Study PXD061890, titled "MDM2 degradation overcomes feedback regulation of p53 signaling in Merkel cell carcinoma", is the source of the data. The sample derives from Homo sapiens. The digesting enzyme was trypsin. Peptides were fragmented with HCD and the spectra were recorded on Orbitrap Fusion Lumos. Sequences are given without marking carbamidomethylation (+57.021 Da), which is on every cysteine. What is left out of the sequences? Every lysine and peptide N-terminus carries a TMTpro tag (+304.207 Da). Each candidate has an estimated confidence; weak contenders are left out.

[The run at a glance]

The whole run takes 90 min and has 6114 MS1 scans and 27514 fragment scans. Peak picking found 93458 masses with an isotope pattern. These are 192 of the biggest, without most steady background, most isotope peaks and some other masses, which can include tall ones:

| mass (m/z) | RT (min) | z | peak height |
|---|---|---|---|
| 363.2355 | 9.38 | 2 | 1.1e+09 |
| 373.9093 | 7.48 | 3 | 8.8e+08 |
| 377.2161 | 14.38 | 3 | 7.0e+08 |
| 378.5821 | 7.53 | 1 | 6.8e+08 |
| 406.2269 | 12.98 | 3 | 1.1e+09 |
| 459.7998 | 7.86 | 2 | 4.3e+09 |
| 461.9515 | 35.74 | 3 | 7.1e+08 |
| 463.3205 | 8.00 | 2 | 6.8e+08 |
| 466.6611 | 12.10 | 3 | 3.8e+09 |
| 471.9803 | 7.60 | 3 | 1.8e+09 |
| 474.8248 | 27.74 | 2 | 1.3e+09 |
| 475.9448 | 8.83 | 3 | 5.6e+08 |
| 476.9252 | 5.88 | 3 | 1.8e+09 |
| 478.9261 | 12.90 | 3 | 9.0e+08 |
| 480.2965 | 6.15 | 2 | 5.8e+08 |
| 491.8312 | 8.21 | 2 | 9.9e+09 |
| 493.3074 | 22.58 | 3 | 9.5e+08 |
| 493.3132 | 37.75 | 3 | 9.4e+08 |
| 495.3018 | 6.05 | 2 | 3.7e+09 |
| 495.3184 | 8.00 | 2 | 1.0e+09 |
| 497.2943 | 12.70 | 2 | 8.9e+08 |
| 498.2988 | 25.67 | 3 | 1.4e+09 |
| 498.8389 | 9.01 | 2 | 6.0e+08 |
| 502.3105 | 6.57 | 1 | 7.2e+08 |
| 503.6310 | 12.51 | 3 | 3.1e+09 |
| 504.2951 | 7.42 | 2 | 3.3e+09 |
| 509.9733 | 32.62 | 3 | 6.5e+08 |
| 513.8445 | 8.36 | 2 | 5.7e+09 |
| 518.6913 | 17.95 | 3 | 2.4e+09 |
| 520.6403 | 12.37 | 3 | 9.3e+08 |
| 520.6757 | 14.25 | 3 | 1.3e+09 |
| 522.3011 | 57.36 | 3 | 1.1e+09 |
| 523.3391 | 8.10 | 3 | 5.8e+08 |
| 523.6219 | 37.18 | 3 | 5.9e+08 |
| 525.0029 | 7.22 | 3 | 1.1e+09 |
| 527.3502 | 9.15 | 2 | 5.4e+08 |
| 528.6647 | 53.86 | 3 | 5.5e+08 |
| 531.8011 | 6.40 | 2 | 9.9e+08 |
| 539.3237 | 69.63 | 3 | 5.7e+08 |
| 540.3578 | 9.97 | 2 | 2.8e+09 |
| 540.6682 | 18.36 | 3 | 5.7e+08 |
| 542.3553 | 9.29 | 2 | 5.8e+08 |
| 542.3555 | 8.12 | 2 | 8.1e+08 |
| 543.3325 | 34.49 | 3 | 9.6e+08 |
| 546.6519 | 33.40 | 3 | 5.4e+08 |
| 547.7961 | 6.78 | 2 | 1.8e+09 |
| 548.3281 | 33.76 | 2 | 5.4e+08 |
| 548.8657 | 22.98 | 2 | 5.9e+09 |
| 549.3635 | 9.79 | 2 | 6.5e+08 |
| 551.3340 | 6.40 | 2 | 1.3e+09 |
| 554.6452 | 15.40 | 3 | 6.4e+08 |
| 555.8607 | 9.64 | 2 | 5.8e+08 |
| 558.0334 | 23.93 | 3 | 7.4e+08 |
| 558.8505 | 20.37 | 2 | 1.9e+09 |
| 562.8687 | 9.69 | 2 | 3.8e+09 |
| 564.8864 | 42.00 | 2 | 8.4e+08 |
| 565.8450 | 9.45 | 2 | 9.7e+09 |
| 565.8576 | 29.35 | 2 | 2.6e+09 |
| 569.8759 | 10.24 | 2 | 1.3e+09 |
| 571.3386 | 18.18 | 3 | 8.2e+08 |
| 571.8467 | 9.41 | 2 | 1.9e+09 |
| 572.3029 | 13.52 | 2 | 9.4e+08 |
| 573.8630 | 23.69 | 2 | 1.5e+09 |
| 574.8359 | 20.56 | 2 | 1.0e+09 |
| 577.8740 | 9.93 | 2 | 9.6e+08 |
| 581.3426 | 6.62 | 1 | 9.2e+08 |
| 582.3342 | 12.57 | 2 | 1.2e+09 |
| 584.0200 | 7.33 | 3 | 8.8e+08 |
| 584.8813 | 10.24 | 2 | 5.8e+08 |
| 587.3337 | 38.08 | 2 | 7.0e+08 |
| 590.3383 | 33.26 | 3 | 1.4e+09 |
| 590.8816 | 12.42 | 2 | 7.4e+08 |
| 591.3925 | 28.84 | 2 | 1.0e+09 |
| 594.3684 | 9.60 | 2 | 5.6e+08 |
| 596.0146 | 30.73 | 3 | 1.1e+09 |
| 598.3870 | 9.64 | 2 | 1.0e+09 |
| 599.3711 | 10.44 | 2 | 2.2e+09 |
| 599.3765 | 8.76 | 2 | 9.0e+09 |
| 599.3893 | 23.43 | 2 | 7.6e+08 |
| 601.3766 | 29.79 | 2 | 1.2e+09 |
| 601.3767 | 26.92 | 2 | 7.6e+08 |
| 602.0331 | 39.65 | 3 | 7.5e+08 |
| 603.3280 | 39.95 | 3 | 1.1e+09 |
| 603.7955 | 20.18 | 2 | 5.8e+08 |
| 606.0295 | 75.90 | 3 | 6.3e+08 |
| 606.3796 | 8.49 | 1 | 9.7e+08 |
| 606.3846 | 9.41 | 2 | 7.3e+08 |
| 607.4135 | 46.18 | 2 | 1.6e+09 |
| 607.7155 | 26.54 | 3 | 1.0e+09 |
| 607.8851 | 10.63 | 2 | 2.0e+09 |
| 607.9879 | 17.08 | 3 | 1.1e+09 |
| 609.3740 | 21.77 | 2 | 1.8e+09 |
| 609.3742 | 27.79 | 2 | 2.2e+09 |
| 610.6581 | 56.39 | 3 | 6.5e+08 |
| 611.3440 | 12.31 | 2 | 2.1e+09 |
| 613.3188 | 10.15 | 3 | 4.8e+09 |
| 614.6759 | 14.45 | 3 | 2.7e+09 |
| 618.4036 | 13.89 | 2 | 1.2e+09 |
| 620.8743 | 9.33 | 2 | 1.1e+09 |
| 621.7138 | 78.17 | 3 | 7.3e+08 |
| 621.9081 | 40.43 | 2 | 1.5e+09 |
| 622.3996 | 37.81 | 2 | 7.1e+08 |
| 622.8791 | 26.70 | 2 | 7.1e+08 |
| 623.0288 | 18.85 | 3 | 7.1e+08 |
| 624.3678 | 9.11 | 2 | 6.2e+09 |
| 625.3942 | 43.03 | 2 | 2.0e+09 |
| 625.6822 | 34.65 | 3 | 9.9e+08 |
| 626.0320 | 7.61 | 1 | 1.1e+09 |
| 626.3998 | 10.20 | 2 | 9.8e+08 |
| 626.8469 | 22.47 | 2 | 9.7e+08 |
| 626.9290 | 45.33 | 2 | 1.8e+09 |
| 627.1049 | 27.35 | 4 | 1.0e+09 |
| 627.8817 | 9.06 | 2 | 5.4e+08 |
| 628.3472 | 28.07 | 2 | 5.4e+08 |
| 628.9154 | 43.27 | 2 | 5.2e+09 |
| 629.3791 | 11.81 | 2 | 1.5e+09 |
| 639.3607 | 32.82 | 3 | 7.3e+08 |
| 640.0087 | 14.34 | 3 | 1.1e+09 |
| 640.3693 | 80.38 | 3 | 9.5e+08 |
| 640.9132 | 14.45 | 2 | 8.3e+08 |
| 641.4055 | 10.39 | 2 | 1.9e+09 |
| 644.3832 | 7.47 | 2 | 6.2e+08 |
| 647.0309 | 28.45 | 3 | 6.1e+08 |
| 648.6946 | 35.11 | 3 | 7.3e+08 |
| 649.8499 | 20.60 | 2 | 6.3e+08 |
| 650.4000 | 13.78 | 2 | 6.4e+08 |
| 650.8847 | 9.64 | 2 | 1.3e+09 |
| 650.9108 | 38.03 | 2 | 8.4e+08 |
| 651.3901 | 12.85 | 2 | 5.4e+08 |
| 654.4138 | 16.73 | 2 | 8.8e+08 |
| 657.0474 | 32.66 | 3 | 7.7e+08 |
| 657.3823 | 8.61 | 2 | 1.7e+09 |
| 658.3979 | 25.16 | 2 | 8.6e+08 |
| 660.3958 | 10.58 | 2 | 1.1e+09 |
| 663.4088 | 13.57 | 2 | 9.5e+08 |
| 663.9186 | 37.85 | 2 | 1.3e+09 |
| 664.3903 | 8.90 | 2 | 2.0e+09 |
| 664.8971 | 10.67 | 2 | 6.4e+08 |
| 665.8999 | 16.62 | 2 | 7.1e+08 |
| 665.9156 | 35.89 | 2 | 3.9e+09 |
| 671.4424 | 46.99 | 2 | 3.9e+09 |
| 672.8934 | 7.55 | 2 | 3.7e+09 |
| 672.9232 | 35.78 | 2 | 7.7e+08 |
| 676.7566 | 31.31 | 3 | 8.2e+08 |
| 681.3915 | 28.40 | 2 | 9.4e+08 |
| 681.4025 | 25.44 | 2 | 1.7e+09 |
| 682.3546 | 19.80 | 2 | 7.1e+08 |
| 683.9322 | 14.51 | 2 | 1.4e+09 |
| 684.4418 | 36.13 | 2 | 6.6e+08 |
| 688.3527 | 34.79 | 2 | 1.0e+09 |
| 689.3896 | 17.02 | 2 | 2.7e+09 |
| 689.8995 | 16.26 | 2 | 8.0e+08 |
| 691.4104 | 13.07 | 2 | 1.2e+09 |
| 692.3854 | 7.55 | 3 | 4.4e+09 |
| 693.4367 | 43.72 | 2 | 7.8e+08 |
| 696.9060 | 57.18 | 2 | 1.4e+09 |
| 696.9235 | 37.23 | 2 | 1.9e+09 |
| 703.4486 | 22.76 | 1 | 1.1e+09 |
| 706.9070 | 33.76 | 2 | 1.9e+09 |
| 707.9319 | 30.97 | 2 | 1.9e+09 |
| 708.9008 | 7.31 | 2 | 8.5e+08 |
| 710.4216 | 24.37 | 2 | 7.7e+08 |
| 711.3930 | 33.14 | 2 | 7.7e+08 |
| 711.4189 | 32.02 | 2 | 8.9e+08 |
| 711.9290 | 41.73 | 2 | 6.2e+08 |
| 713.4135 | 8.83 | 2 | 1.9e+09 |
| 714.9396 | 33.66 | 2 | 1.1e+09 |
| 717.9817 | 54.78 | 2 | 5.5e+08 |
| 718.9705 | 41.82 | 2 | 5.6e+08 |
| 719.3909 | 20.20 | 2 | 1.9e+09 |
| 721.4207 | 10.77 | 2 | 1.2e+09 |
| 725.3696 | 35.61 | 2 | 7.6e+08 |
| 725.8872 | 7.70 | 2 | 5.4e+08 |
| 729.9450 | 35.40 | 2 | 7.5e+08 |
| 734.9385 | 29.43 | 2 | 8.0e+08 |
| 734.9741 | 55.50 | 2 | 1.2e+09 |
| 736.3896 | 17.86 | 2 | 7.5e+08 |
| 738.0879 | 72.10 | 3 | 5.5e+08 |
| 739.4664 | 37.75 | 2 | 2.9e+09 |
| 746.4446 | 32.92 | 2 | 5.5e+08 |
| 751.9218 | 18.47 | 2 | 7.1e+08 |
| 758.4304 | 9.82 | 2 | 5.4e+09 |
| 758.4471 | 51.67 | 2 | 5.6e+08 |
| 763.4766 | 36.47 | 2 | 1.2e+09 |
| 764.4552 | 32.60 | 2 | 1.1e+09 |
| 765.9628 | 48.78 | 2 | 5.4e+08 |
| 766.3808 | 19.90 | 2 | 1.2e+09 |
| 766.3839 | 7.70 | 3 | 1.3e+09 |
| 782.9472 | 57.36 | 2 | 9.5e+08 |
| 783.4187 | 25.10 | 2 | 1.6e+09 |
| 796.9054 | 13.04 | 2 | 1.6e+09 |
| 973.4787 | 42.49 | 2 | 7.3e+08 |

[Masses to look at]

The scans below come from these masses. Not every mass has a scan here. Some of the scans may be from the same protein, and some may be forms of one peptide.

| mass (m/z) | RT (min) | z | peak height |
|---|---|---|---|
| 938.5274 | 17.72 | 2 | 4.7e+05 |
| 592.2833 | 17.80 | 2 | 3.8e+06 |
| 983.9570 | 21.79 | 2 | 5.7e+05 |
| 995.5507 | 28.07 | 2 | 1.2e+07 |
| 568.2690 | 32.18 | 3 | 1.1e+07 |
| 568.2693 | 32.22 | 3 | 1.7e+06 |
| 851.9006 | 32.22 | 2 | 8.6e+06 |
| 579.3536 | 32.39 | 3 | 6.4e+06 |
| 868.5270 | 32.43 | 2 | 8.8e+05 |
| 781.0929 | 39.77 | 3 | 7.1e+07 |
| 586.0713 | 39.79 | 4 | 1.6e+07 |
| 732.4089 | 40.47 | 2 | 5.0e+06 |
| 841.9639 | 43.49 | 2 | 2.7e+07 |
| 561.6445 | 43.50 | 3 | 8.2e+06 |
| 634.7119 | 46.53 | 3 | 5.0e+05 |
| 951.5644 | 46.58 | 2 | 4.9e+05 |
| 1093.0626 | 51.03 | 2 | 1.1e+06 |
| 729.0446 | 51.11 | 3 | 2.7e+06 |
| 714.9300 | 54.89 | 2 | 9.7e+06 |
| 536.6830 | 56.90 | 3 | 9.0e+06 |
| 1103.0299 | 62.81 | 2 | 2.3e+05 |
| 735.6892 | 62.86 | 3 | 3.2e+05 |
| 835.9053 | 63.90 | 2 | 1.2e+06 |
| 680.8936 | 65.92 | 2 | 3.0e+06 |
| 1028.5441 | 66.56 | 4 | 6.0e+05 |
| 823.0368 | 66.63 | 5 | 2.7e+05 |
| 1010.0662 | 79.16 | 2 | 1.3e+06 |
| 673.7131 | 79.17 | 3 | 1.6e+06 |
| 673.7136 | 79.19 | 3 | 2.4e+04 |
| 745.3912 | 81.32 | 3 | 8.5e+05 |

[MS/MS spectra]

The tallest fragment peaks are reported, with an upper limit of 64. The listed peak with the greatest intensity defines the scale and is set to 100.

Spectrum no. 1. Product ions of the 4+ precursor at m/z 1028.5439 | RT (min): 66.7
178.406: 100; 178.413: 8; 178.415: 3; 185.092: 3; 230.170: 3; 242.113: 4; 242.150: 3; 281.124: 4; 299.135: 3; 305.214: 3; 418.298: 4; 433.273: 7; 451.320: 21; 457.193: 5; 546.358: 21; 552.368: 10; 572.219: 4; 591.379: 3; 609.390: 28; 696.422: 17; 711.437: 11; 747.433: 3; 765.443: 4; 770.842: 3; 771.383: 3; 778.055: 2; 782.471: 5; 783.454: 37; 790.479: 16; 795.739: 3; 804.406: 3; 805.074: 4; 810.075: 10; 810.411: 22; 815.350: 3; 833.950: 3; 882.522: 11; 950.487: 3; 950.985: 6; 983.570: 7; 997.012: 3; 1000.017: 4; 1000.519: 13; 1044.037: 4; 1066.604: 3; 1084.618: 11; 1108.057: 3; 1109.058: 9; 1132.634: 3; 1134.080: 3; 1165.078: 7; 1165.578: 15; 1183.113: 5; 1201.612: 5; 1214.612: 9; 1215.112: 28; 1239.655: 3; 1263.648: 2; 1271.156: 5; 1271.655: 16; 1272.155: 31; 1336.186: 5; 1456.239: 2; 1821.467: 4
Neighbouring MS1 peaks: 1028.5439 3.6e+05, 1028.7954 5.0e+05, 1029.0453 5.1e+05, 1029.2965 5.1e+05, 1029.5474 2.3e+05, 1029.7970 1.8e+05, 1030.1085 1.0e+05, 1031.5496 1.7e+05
Annotated peaks: 451.32 y1 +K, 552.37 y2 +T, 609.39 y3 +G, 696.42 y4 +S, 783.45 y5 +S, 882.52 y6 +V, 983.57 y7 +T, 1084.62 y8 +T, 433.27 b1 +Q, 546.36 b2 +I, 790.48 b4 +PF, 1132.63 b8, 950.49 b15^2, 1000.02 b16^2 +V, 1108.06 b18^2 +SE, 1165.08 b19^2 +N, 1214.61 b20^2 +V, 1271.16 b21^2 +I, 591.38 y3-H2O, 765.44 y5-H2O, 1066.60 y8-H2O, 1272.16 y22-H2O^2, 1456.24 b25-NH3^2, 185.09 PS internal, 242.11 PSG internal, 242.15 IQ internal, 305.21 tag ion, 950.99 b15^2 M+1, 1165.58 b19^2 M+1
Match: QIPFPSGTPLHAN[Deamidated]SM[Oxidation]VSENVIQSTAVTTVSSGTK (strong, 85%)
Source protein: Aminoacyl tRNA synthase complex-interacting multifunctional protein 1 (AIMP1, Q12904)

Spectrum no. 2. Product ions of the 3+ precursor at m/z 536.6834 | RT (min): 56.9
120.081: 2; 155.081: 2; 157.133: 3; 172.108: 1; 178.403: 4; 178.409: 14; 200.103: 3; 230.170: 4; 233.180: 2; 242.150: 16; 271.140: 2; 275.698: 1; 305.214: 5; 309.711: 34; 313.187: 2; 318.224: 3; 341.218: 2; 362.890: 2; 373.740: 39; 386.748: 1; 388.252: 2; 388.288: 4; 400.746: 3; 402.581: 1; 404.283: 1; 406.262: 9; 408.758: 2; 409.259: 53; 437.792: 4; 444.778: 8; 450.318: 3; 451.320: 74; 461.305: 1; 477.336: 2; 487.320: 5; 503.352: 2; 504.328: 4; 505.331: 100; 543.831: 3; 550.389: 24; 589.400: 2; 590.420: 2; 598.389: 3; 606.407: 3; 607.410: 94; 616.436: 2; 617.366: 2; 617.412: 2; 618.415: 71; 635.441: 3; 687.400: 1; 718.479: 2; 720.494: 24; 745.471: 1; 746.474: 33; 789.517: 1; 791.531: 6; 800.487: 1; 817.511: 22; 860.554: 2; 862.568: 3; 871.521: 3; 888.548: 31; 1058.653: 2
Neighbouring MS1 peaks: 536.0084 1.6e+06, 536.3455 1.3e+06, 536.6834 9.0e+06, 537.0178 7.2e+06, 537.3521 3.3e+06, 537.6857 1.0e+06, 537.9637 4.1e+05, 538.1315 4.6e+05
Annotated peaks: 451.32 y1 +K, 550.39 y2 +V, 275.70 y2^2, 607.41 y3 +G, 720.49 y4 +L, 791.53 y5 +A, 862.57 y6 +A, 406.26 b1 +T, 505.33 b2 +V, 618.42 b3 +L, 746.47 b4 +Q, 817.51 b5 +A, 888.55 b6 +A, 1058.65 b8 +LG, 589.40 y3-H2O, 487.32 b2-H2O, 800.49 b5-NH3, 871.52 b6-NH3, 477.34 a2, 590.42 a3, 718.48 a4, 789.52 a5, 860.55 a6, 172.11 QA-CO internal, 200.10 QA internal, 242.15 LQ internal, 271.14 QAA internal, 313.19 LQA internal, 341.22 VLQ internal, 305.21 tag ion
Match: TVLQAALGVK (very strong, 99%)
Source protein: Alsin (ALS2, Q96Q42)

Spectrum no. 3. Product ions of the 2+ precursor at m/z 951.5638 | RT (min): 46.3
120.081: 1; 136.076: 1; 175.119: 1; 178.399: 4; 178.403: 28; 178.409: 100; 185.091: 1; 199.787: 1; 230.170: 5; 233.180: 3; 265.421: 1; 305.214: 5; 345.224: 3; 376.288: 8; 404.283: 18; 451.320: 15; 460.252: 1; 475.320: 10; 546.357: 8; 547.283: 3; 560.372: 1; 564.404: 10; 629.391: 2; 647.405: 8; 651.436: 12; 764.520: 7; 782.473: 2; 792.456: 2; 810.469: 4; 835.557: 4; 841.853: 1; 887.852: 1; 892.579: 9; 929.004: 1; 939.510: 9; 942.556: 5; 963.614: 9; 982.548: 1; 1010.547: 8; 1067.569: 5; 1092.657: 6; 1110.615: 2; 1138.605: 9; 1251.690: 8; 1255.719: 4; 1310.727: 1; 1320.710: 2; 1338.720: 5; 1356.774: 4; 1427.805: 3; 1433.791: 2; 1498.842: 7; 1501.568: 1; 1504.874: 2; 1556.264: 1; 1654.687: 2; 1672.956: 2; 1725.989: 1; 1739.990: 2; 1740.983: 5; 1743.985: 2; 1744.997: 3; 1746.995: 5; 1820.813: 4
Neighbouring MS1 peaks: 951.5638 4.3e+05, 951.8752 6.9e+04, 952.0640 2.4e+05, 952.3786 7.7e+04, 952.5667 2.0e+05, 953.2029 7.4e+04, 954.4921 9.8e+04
Annotated peaks: 451.32 y1 +K, 564.40 y2 +L, 651.44 y3 +S, 764.52 y4 +L, 835.56 y5 +A, 892.58 y6 +G, 963.61 y7 +A, 1092.66 y8 +E, 1255.72 y9 +Y, 1356.77 y10 +T, 1427.81 y11 +A, 1498.84 y12 +A, 404.28 b1 +V, 475.32 b2 +A, 546.36 b3 +A, 647.41 b4 +T, 810.47 b5 +Y, 939.51 b6 +E, 1010.55 b7 +A, 1067.57 b8 +G, 1138.61 b9 +A, 1251.69 b10 +L, 1338.72 b11 +S, 629.39 b4-H2O, 792.46 b5-H2O, 1320.71 b11-H2O, 1433.79 b12-H2O, 376.29 a1, 782.47 a5, 982.55 a7, 1110.62 a9, 1310.73 a11, 942.56 prec-H2O^2, 136.08 immonium Y, 305.21 tag ion
Match: VAATYEAGALSLK (very strong, 99%)
Source protein: Alsin (ALS2, Q96Q42)

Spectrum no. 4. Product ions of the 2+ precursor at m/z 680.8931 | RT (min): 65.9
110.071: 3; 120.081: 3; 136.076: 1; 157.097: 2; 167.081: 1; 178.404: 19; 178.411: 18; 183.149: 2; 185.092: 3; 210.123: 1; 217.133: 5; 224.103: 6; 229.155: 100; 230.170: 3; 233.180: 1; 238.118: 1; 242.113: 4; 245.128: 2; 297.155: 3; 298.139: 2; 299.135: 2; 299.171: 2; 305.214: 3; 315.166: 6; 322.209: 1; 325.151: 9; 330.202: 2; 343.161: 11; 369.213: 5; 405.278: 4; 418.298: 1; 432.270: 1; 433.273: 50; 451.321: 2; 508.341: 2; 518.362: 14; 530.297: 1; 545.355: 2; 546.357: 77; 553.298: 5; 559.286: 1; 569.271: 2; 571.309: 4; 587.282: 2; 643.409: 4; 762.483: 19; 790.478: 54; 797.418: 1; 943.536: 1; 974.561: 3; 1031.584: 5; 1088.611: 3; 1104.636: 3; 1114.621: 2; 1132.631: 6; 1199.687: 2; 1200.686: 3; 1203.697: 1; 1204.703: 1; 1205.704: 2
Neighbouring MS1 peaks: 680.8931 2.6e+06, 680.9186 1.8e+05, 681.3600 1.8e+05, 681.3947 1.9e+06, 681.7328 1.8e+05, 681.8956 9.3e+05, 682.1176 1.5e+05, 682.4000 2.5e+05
Against scan 1, the neutral mass is about 2750.37 Da lighter. Shared peaks include scan 1's b1, b2, b4 and b8.
Annotated peaks: 229.16 y2 +PL, 330.20 y3 +T, 571.31 y6 +PSG, 433.27 b1 +Q, 546.36 b2 +I, 643.41 b3 +P, 790.48 b4 +F, 974.56 b6 +PS, 1031.58 b7 +G, 1132.63 b8 +T, 369.21 y4-H2O, 553.30 y6-H2O, 797.42 y8-H2O, 1114.62 b8-H2O, 405.28 a1, 518.36 a2, 762.48 a4, 1104.64 a8, 157.10 PS-CO internal, 167.08 PS-H2O internal, 185.09 PS internal, 217.13 PF-CO internal, 224.10 PSG-H2O internal, 242.11 PSG internal, 245.13 PF internal, 343.16 PSGT internal, 587.28 PFPSGT internal, 120.08 immonium F, 305.21 tag ion
Match: QIPFPSGTPL (very strong, 99%)
Source protein: Aminoacyl tRNA synthase complex-interacting multifunctional protein 1 (AIMP1, Q12904)

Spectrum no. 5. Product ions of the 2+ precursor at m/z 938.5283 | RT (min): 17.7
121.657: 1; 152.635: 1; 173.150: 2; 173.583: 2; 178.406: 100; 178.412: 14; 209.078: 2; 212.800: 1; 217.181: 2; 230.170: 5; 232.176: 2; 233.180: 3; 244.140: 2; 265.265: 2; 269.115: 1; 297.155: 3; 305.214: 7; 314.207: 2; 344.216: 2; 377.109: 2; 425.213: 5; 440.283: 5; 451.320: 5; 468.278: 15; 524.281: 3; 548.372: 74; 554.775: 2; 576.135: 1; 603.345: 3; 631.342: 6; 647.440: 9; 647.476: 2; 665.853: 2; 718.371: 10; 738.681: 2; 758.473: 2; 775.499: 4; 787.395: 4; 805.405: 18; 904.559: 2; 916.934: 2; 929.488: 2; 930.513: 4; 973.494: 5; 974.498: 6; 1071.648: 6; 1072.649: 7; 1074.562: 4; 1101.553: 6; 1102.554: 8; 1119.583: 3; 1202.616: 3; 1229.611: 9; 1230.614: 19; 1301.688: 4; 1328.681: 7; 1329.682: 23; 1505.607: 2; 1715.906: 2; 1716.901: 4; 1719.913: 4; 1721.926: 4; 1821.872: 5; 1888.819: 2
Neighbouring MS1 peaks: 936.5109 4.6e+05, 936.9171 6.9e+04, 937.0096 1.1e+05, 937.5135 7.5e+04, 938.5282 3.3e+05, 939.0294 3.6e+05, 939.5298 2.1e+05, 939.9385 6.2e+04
Annotated peaks: 451.32 y1 +K, 548.37 y2 +P, 647.44 y3 +V, 775.50 y4 +Q, 1071.65 y7 +PAQ, 468.28 b1 +Y, 631.34 b2 +Y, 718.37 b3 +S, 805.41 b4 +S, 973.49 b6 +PA, 1101.55 b7 +Q, 1229.61 b8 +Q, 1328.68 b9 +V, 758.47 y4-NH3, 787.40 b4-H2O, 440.28 a1, 603.35 a2, 297.16 PAQ internal, 425.21 PAQQ internal, 524.28 PAQQV internal, 305.21 tag ion, 974.50 b6 M+1, 1072.65 y7 M+1, 1102.55 b7 M+1
Match: YYSSPAQQVPK (very strong, 99%)
Source protein: Torsin-1A-interacting protein 2 (TOR1AIP2, Q8NFQ8)

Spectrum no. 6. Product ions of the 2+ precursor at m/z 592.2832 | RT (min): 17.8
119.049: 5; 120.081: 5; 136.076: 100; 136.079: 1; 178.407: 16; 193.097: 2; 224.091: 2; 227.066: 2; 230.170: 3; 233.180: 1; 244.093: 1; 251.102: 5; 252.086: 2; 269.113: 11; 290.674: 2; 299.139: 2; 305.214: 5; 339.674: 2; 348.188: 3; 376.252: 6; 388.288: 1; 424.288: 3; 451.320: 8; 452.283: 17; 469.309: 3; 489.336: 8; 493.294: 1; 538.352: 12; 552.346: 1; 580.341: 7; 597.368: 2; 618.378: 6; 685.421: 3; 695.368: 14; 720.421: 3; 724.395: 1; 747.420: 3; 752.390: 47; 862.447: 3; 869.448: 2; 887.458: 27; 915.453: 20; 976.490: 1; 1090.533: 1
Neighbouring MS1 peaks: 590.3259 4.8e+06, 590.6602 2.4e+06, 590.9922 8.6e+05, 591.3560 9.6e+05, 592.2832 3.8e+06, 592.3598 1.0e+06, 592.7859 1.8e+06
Annotated peaks: 269.11 y2 +YS, 452.28 b1 +F, 580.34 b2 +Q, 695.37 b3 +D, 752.39 b4 +G, 915.45 b5 +Y, 251.10 y2-H2O, 424.29 a1, 552.35 a2, 724.40 a4, 887.46 a5, 244.09 QD internal, 120.08 immonium F, 136.08 immonium Y, 305.21 tag ion
Match: FQDGYYS (strong, 95%)
Source protein: ATP-dependent DNA/RNA helicase DHX36 (DHX36, Q9H2U1)

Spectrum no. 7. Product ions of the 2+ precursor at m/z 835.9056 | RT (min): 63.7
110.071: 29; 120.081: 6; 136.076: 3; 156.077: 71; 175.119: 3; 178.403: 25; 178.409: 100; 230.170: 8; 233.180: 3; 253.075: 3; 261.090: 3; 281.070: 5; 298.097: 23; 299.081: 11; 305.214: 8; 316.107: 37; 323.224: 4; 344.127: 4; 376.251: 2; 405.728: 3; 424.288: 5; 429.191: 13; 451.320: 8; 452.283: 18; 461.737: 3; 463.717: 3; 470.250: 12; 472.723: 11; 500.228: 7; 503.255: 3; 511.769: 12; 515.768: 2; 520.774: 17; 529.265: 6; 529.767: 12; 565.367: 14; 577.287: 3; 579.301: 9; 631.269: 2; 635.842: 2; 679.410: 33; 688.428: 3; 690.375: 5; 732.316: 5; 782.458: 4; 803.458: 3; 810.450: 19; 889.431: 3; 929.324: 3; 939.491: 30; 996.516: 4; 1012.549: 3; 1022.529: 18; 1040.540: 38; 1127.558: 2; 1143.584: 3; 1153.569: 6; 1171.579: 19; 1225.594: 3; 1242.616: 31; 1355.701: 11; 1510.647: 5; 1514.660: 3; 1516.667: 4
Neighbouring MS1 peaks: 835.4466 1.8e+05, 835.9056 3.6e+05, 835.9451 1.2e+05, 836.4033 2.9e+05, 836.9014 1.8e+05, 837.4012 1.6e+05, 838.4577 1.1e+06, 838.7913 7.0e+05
Annotated peaks: 156.08 y1 +H, 316.11 y2 +C, 429.19 y3 +L, 500.23 y4 +A, 631.27 y5 +M, 732.32 y6 +T, 452.28 b1 +F, 565.37 b2 +L, 679.41 b3 +N, 810.45 b4 +M, 939.49 b5 +E, 1040.54 b6 +T, 1171.58 b7 +M, 1242.62 b8 +A, 1355.70 b9 +L, 298.10 y2-H2O, 1022.53 b6-H2O, 1153.57 b7-H2O, 1225.59 b8-NH3, 424.29 a1, 782.46 a4, 1012.55 a6, 1143.58 a7, 261.09 ME internal, 110.07 immonium H, 120.08 immonium F, 305.21 tag ion
Match: FLNMETMALCH (very strong, 99%)
Source protein: Calcineurin B homologous protein 3 (TESC, Q96BS2)

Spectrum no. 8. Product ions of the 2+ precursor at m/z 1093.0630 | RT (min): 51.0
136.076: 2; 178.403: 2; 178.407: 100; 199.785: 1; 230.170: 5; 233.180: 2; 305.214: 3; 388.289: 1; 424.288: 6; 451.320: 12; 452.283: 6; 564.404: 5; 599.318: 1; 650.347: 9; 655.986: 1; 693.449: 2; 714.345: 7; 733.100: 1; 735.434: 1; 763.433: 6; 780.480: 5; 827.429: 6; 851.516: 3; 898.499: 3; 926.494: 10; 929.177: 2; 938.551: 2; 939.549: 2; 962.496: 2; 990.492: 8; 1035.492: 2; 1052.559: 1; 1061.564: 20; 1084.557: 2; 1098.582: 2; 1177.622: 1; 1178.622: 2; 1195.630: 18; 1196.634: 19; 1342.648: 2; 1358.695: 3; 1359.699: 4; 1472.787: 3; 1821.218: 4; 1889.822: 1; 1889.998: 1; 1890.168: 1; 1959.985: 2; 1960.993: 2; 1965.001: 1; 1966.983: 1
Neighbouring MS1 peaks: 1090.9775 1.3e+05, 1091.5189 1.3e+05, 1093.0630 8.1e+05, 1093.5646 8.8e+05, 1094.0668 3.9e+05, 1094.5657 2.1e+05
Annotated peaks: 451.32 y1 +K, 564.40 y2 +L, 693.45 y3 +E, 780.48 y4 +S, 851.52 y5 +A, 938.55 y6 +S, 1098.58 y7 +C, 1195.63 y8 +P, 1358.70 y9 +Y, 452.28 b1 +F, 599.32 b2 +M[Oxidation], 714.35 b3 +D, 827.43 b4 +L, 990.49 b5 +Y, 1177.62 y8-H2O, 650.35 b3-CH4SO, 763.43 b4-CH4SO, 926.49 b5-CH4SO, 424.29 a1, 962.50 a5, 1084.56 prec-NH3^2, 136.08 immonium Y, 305.21 tag ion, 939.55 y6 M+1, 1196.63 y8 M+1, 1359.70 y9 M+1
Match: FM[Oxidation]DLYPCSASELK (very strong, 99%)
Source protein: Cleavage stimulation factor subunit 3 (CSTF3, Q12996)

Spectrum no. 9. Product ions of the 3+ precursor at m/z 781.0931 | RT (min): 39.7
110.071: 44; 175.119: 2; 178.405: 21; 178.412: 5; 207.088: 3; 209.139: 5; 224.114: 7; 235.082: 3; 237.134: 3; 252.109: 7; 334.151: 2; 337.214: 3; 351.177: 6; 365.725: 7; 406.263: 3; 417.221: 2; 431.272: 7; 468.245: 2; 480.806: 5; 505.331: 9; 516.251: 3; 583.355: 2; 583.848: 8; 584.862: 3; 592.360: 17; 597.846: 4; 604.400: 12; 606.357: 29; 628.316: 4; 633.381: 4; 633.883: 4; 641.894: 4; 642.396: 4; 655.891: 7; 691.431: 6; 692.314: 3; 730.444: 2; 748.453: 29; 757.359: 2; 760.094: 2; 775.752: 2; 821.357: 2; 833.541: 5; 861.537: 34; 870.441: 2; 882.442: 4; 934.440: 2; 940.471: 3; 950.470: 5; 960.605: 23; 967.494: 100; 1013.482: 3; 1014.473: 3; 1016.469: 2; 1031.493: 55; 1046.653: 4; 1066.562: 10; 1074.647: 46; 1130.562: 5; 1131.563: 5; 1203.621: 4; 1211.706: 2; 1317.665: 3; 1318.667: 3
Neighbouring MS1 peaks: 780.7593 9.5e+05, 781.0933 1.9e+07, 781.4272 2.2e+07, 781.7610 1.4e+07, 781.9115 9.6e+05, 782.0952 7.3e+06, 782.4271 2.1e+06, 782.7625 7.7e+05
Annotated peaks: 175.12 y1 +R, 417.22 y3 +QN, 692.31 y5 +QM[Oxidation], 821.36 y6 +E, 934.44 y7 +L, 1031.49 y8 +P, 516.25 y8^2, 1130.56 y9 +V, 406.26 b1 +T, 505.33 b2 +V, 604.40 b3 +V, 691.43 b4 +S, 748.45 b5 +G, 861.54 b6 +L, 960.61 b7 +V, 1074.65 b8 +N, 1211.71 b9 +H, 606.36 b9^2, 655.89 b10^2 +V, 628.32 y5-CH4SO, 757.36 y6-CH4SO, 870.44 y7-CH4SO, 967.49 y8-CH4SO, 1013.48 y8-H2O, 1014.47 y8-NH3, 1066.56 y9-CH4SO, 1203.62 y10-CH4SO, 1317.67 y11-CH4SO, 730.44 b5-H2O, 597.85 b9-NH3^2, 833.54 a6, 1046.65 a8, 209.14 HV-CO internal, 224.11 NH-CO internal, 237.13 HV internal, 252.11 NH internal, 351.18 VNH internal, 468.25 PLEQ internal, 110.07 immonium H, 1131.56 y9 M+1, 1318.67 y11-CH4SO M+1
Match: TVVSGLVNHVPLEQM[Oxidation]QNR (very strong, 99%)
Source protein: Aminoacyl tRNA synthase complex-interacting multifunctional protein 1 (AIMP1, Q12904)

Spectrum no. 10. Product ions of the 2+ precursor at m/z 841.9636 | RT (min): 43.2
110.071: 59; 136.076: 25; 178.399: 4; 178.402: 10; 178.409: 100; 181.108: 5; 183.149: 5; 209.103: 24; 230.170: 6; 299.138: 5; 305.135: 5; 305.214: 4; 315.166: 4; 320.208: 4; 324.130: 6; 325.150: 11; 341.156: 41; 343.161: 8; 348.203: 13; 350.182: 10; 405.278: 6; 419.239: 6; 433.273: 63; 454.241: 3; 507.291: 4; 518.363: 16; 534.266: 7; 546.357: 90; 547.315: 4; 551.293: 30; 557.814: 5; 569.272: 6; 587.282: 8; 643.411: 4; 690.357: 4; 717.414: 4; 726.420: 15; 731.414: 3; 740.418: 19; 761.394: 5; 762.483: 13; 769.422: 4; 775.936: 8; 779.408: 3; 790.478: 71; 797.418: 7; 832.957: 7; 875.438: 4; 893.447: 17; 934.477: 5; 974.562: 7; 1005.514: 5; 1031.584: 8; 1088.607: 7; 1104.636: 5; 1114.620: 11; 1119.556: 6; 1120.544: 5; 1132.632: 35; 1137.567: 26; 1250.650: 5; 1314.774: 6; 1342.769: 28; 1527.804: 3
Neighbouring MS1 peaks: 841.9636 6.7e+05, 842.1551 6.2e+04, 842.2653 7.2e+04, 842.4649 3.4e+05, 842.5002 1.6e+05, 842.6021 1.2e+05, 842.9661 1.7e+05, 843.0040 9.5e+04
Compared with scan 4, this peptide measures about 322.14 Da heavier. The peaks in common include that scan's b1, b2, b3, b4, b6, b7 and b8. Moved by the same mass: that scan's y2 to 551.29 (y5 here), y6 to 893.45 (y9 here).
Annotated peaks: 341.16 y3 +HAN, 454.24 y4 +L, 551.29 y5 +P, 893.45 y9, 1137.57 y11 +PF, 1250.65 y12 +I, 433.27 b1 +Q, 546.36 b2 +I, 643.41 b3 +P, 790.48 b4 +F, 974.56 b6 +PS, 1031.58 b7 +G, 1132.63 b8 +T, 1342.77 b10 +PL, 740.42 b11^2 +H, 775.94 b12^2 +A, 324.13 y3-NH3, 534.27 y5-NH3, 875.44 y9-H2O, 1119.56 y11-H2O, 1120.54 y11-NH3, 1114.62 b8-H2O, 731.41 b11-H2O^2, 405.28 a1, 518.36 a2, 762.48 a4, 1104.64 a8, 1314.77 a10, 832.96 prec-H2O^2, 181.11 HA-CO internal, 209.10 HA internal, 343.16 PSGT internal, 348.20 PLH internal, 419.24 PLHA internal, 587.28 PFPSGT internal, 110.07 immonium H, 305.21 tag ion
Match: QIPFPSGTPLHAN (very strong, 99%)
Source protein: Aminoacyl tRNA synthase complex-interacting multifunctional protein 1 (AIMP1, Q12904)

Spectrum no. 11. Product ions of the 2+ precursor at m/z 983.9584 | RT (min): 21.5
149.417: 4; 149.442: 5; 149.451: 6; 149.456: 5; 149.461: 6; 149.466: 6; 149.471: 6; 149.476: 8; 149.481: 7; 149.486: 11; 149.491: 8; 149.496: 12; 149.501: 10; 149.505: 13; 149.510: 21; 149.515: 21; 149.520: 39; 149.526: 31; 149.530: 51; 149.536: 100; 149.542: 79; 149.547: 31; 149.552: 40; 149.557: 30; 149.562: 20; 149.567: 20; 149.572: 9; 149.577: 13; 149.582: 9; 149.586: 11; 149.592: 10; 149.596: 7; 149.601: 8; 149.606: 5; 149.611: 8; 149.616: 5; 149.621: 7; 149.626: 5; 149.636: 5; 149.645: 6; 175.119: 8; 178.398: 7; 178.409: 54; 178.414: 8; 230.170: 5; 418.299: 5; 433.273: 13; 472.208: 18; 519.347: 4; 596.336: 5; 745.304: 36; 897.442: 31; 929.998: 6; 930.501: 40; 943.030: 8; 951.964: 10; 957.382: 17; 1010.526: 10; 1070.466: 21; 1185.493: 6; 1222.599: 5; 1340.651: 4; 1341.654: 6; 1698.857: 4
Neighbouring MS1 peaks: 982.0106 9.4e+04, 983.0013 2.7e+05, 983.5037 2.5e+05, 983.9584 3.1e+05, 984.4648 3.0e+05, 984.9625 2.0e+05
Annotated peaks: 175.12 y1 +R, 472.21 y3 +CH, 745.30 y6 +GTD, 957.38 y8 +PD, 1070.47 y9 +I, 1185.49 y10 +D, 433.27 b1 +Q, 596.34 b2 +Y, 897.44 b4 +WD, 1010.53 b5 +I, 1222.60 b7 +PD
Match: QYWDIPDGTDCHR (very strong, 99%)
Source protein: NADH dehydrogenase [ubiquinone] 1 alpha subcomplex subunit 11 (NDUFA11, Q86Y39)

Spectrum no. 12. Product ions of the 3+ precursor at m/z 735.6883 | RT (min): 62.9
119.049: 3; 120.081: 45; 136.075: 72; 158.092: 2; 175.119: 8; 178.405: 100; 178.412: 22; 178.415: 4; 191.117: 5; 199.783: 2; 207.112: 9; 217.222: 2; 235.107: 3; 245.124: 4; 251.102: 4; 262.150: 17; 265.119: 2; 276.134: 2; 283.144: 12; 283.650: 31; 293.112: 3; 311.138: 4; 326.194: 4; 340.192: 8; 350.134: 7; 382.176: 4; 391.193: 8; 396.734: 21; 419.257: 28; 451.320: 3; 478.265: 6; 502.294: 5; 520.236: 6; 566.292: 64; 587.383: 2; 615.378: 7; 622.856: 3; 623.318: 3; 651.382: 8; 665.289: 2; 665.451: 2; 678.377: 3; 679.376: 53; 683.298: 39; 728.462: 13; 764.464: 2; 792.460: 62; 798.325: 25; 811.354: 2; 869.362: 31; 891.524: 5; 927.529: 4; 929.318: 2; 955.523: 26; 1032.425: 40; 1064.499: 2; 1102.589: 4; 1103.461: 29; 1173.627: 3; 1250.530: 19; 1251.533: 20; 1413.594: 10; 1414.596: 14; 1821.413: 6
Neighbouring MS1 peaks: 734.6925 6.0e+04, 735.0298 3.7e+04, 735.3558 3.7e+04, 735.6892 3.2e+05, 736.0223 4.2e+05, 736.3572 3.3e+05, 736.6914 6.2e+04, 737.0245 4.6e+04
Annotated peaks: 175.12 y1 +R, 262.15 y2 +S, 391.19 y3 +E, 520.24 y4 +E, 683.30 y5 +Y, 798.33 y6 +D, 869.36 y7 +A, 1032.43 y8 +Y, 1103.46 y9 +A, 1250.53 y10 +F, 1413.59 y11 +Y, 419.26 b1 +N, 566.29 b2 +M[Oxidation], 679.38 b3 +L, 792.46 b4 +L, 955.52 b5 +Y, 1102.59 b6 +F, 1173.63 b7 +A, 158.09 y1-NH3, 245.12 y2-NH3, 665.29 y5-H2O, 502.29 b2-CH4SO, 615.38 b3-CH4SO, 728.46 b4-CH4SO, 891.52 b5-CH4SO, 651.38 a3, 764.46 a4, 927.53 a5, 207.11 AY-CO internal, 235.11 AY internal, 265.12 YE-CO internal, 283.14 YF-CO internal, 293.11 YE internal, 311.14 YF internal, 350.13 YAD internal, 382.18 YFA internal, 120.08 immonium F, 136.08 immonium Y, 1251.53 y10 M+1, 1414.60 y11 M+1
Match: NM[Oxidation]LLYFAYADYEESR (very strong, 99%)
Source protein: Cleavage stimulation factor subunit 3 (CSTF3, Q12996)

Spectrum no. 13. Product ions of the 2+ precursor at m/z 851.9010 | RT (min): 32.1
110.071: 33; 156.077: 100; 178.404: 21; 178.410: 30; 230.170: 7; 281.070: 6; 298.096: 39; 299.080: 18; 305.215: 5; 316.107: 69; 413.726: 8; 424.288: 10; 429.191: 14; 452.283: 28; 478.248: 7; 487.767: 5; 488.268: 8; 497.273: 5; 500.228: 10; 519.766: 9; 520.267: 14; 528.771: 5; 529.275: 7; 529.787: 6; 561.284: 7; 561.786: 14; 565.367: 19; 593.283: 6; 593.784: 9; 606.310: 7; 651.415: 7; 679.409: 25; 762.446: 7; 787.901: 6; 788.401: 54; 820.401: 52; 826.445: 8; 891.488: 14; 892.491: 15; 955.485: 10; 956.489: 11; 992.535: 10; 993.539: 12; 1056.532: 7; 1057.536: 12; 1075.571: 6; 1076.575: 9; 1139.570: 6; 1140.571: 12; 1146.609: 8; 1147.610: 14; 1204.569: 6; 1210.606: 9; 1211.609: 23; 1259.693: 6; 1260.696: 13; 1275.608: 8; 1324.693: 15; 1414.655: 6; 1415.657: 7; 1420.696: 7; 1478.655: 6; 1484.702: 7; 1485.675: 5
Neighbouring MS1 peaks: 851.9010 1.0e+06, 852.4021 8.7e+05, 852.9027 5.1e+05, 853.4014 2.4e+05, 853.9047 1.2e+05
Relative to scan 7, the neutral mass is about 31.99 Da heavier. Recurring here: scan 7's b1, b2, b3, y1, y2, y3 and y4.
Annotated peaks: 156.08 y1 +H, 316.11 y2 +C, 429.19 y3 +L, 500.23 y4 +A, 452.28 b1 +F, 565.37 b2 +L, 679.41 b3 +N, 826.45 b4 +M[Oxidation], 955.49 b5 +E, 1056.53 b6 +T, 298.10 y2-H2O, 762.45 b4-CH4SO, 891.49 b5-CH4SO, 992.54 b6-CH4SO, 1139.57 b7-CH4SO, 1210.61 b8-CH4SO, 424.29 a1, 651.42 a3, 110.07 immonium H, 305.22 tag ion, 892.49 b5-CH4SO M+1, 956.49 b5 M+1
Match: FLNM[Oxidation]ETM[Oxidation]ALCH (very strong, 99%)
Source protein: Calcineurin B homologous protein 3 (TESC, Q96BS2)

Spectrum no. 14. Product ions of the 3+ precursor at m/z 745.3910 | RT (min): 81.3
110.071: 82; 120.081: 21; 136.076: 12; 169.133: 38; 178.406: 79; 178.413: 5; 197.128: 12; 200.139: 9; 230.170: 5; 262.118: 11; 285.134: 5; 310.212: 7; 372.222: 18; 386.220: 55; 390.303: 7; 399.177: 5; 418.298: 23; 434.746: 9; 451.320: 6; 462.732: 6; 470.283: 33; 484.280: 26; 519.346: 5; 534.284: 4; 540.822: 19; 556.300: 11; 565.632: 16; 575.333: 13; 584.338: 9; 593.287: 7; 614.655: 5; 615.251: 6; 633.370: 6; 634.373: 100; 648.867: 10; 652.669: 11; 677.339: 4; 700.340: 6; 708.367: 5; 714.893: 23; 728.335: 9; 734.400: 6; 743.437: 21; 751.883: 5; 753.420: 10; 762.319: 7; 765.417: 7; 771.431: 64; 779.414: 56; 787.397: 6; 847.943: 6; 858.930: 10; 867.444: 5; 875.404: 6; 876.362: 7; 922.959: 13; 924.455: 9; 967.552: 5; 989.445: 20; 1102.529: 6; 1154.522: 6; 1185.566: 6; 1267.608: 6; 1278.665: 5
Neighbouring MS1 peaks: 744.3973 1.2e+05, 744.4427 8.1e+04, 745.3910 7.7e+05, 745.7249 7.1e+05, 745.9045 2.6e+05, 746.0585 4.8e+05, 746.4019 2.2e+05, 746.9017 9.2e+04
Annotated peaks: 677.34 y5, 1154.52 y9, 1267.61 y10 +L, 418.30 b1 +I, 519.35 b2 +T, 634.37 b3 +D, 771.43 b4 +H, 386.22 b4^2, 434.75 b5^2 +P, 967.55 b6 +V, 484.28 b6^2, 540.82 b7^2 +L, 584.34 b8^2 +S, 714.89 b10^2 +FN, 779.41 b11^2 +E, 847.94 b12^2 +H, 753.42 b4-H2O, 575.33 b8-H2O^2, 648.87 b9-H2O^2, 390.30 a1, 743.44 a4, 169.13 PV-CO internal, 197.13 PV internal, 262.12 FN internal, 285.13 HF internal, 310.21 PVL internal, 399.18 HFN internal, 110.07 immonium H, 120.08 immonium F
Match: ITDHPVLSFNEHFNIF (very strong, 99%)
Source protein: Sorting nexin-30 (SNX30, Q5VWJ9)

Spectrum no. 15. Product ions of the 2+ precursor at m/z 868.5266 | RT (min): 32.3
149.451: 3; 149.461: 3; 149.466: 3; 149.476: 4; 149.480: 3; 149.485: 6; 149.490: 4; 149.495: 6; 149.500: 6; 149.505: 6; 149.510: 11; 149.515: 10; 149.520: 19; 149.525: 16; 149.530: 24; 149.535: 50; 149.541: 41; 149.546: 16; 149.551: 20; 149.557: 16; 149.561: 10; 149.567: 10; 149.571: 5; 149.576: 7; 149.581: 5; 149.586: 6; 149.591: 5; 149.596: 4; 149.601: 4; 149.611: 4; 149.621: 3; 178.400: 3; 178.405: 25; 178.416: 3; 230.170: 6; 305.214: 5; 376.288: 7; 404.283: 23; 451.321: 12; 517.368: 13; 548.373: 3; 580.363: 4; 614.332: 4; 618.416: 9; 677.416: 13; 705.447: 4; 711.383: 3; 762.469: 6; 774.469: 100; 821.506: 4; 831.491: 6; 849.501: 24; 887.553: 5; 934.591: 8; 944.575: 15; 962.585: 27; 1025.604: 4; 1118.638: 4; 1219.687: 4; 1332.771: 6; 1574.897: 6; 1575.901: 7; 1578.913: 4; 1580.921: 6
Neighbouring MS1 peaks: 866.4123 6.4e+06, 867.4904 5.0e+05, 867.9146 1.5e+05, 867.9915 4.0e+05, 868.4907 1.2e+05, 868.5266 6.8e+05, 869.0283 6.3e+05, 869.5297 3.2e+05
Annotated peaks: 451.32 y1 +K, 580.36 y2 +E, 677.42 y3 +P, 774.47 y4 +P, 887.55 y5 +L, 1118.64 y8 +SGS, 1219.69 y9 +T, 1332.77 y10 +L, 404.28 b1 +V, 517.37 b2 +L, 618.42 b3 +T, 705.45 b4 +S, 762.47 b5 +G, 849.50 b6 +S, 962.59 b7 +L, 831.49 b6-H2O, 944.58 b7-H2O, 376.29 a1, 821.51 a6, 934.59 a7, 305.21 tag ion
Match: VLTSGSLPPEK (very strong, 99%)
Source protein: Cleavage stimulation factor subunit 3 (CSTF3, Q12996)

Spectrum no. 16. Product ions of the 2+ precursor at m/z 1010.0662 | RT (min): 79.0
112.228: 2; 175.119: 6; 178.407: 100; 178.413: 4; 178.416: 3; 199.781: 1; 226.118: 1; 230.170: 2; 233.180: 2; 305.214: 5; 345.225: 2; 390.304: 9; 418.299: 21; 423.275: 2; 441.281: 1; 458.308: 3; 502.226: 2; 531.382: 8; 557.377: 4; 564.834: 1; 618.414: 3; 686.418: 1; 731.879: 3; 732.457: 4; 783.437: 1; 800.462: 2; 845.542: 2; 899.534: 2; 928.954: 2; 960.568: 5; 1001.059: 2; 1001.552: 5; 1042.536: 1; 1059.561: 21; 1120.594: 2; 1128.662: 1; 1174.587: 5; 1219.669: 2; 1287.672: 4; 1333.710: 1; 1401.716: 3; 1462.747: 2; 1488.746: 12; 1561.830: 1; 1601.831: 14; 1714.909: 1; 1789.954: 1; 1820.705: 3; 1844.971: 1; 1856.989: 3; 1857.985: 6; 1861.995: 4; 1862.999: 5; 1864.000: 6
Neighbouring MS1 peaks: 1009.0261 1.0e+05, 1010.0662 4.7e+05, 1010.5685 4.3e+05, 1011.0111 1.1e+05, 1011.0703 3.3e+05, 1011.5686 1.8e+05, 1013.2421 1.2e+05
Annotated peaks: 175.12 y1 +R, 345.23 y3 +GI, 458.31 y4 +I, 557.38 y5 +V, 686.42 y6 +E, 800.46 y7 +N, 899.53 y8 +V, 1059.56 y9 +C, 1174.59 y10 +D, 1287.67 y11 +L, 1401.72 y12 +N, 1488.75 y13 +S, 1601.83 y14 +I, 418.30 b1 +I, 531.38 b2 +I, 618.41 b3 +S, 732.46 b4 +N, 845.54 b5 +L, 960.57 b6 +D, 1120.59 b7 +C, 1219.67 b8 +V, 1333.71 b9 +N, 1462.75 b10 +E, 1561.83 b11 +V, 441.28 y4-NH3, 783.44 y7-NH3, 1042.54 y9-NH3, 1714.91 b13-NH3, 390.30 a1, 1001.06 prec-H2O^2, 1001.55 prec-NH3^2, 305.21 tag ion
Match: IISNLDCVNEVIGIR (very strong, 99%)
Source protein: Serine/threonine-protein phosphatase 2A 65 kDa regulatory subunit A alpha isoform (PPP2R1A, P30153) (or a close relative)

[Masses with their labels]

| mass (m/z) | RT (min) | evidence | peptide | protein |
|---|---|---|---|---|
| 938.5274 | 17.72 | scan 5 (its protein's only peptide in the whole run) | YYSSPAQQVPK | TOR1AIP2 (rests on one peptide) |
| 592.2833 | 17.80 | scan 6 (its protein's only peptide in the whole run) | FQDGYYS | DHX36 (rests on one peptide) |
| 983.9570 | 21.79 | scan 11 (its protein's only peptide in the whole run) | QYWDIPDGTDCHR | NDUFA11 (rests on one peptide) |
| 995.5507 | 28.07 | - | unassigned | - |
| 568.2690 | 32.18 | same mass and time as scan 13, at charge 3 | FLNM[Oxidation]ETM[Oxidation]ALCH | TESC |
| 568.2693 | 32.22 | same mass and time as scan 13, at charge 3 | FLNM[Oxidation]ETM[Oxidation]ALCH | TESC |
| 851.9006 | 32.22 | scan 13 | FLNM[Oxidation]ETM[Oxidation]ALCH | TESC |
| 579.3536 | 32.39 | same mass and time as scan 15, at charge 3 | VLTSGSLPPEK | CSTF3 |
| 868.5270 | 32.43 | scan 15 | VLTSGSLPPEK | CSTF3 |
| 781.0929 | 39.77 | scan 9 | TVVSGLVNHVPLEQM[Oxidation]QNR | AIMP1 |
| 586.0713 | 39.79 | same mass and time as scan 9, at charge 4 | TVVSGLVNHVPLEQM[Oxidation]QNR | AIMP1 |
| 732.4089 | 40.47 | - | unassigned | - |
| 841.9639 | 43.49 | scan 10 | QIPFPSGTPLHAN | AIMP1 |
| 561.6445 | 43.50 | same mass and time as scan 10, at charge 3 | QIPFPSGTPLHAN | AIMP1 |
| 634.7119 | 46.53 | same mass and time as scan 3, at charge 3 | VAATYEAGALSLK | ALS2 |
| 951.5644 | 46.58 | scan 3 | VAATYEAGALSLK | ALS2 |
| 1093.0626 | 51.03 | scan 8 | FM[Oxidation]DLYPCSASELK | CSTF3 |
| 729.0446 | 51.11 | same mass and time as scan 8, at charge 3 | FM[Oxidation]DLYPCSASELK | CSTF3 |
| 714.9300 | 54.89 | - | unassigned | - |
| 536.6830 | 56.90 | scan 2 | TVLQAALGVK | ALS2 |
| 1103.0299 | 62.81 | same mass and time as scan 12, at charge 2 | NM[Oxidation]LLYFAYADYEESR | CSTF3 |
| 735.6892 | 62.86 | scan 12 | NM[Oxidation]LLYFAYADYEESR | CSTF3 |
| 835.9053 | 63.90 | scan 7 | FLNMETMALCH | TESC |
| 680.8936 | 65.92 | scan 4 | QIPFPSGTPL | AIMP1 |
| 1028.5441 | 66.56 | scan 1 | QIPFPSGTPLHAN[Deamidated]SM[Oxidation]VSENVIQSTAVTTVSSGTK | AIMP1 |
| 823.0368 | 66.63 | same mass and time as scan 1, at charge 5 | QIPFPSGTPLHAN[Deamidated]SM[Oxidation]VSENVIQSTAVTTVSSGTK | AIMP1 |
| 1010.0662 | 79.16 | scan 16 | IISNLDCVNEVIGIR | PPP2R1A (or a close relative) |
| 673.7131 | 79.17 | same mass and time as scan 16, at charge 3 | IISNLDCVNEVIGIR | PPP2R1A (or a close relative) |
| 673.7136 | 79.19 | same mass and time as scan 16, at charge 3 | IISNLDCVNEVIGIR | PPP2R1A (or a close relative) |
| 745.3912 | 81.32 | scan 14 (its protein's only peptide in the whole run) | ITDHPVLSFNEHFNIF | SNX30 (rests on one peptide) |

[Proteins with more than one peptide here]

- Scans 1, 4, 9 and 10: 4 peptides of Aminoacyl tRNA synthase complex-interacting multifunctional protein 1 (AIMP1, Q12904). These scans cover residues 77-110 and 188-205 of its 312 residues.
- Scans 2 and 3: 2 peptides of Alsin (ALS2, Q96Q42). These scans cover residues 42-51 and 407-419 of its 1657 residues.
- Scans 8, 12 and 15: 3 peptides of Cleavage stimulation factor subunit 3 (CSTF3, Q12996). These scans cover residues 339-353, 470-480 and 530-542 of its 717 residues.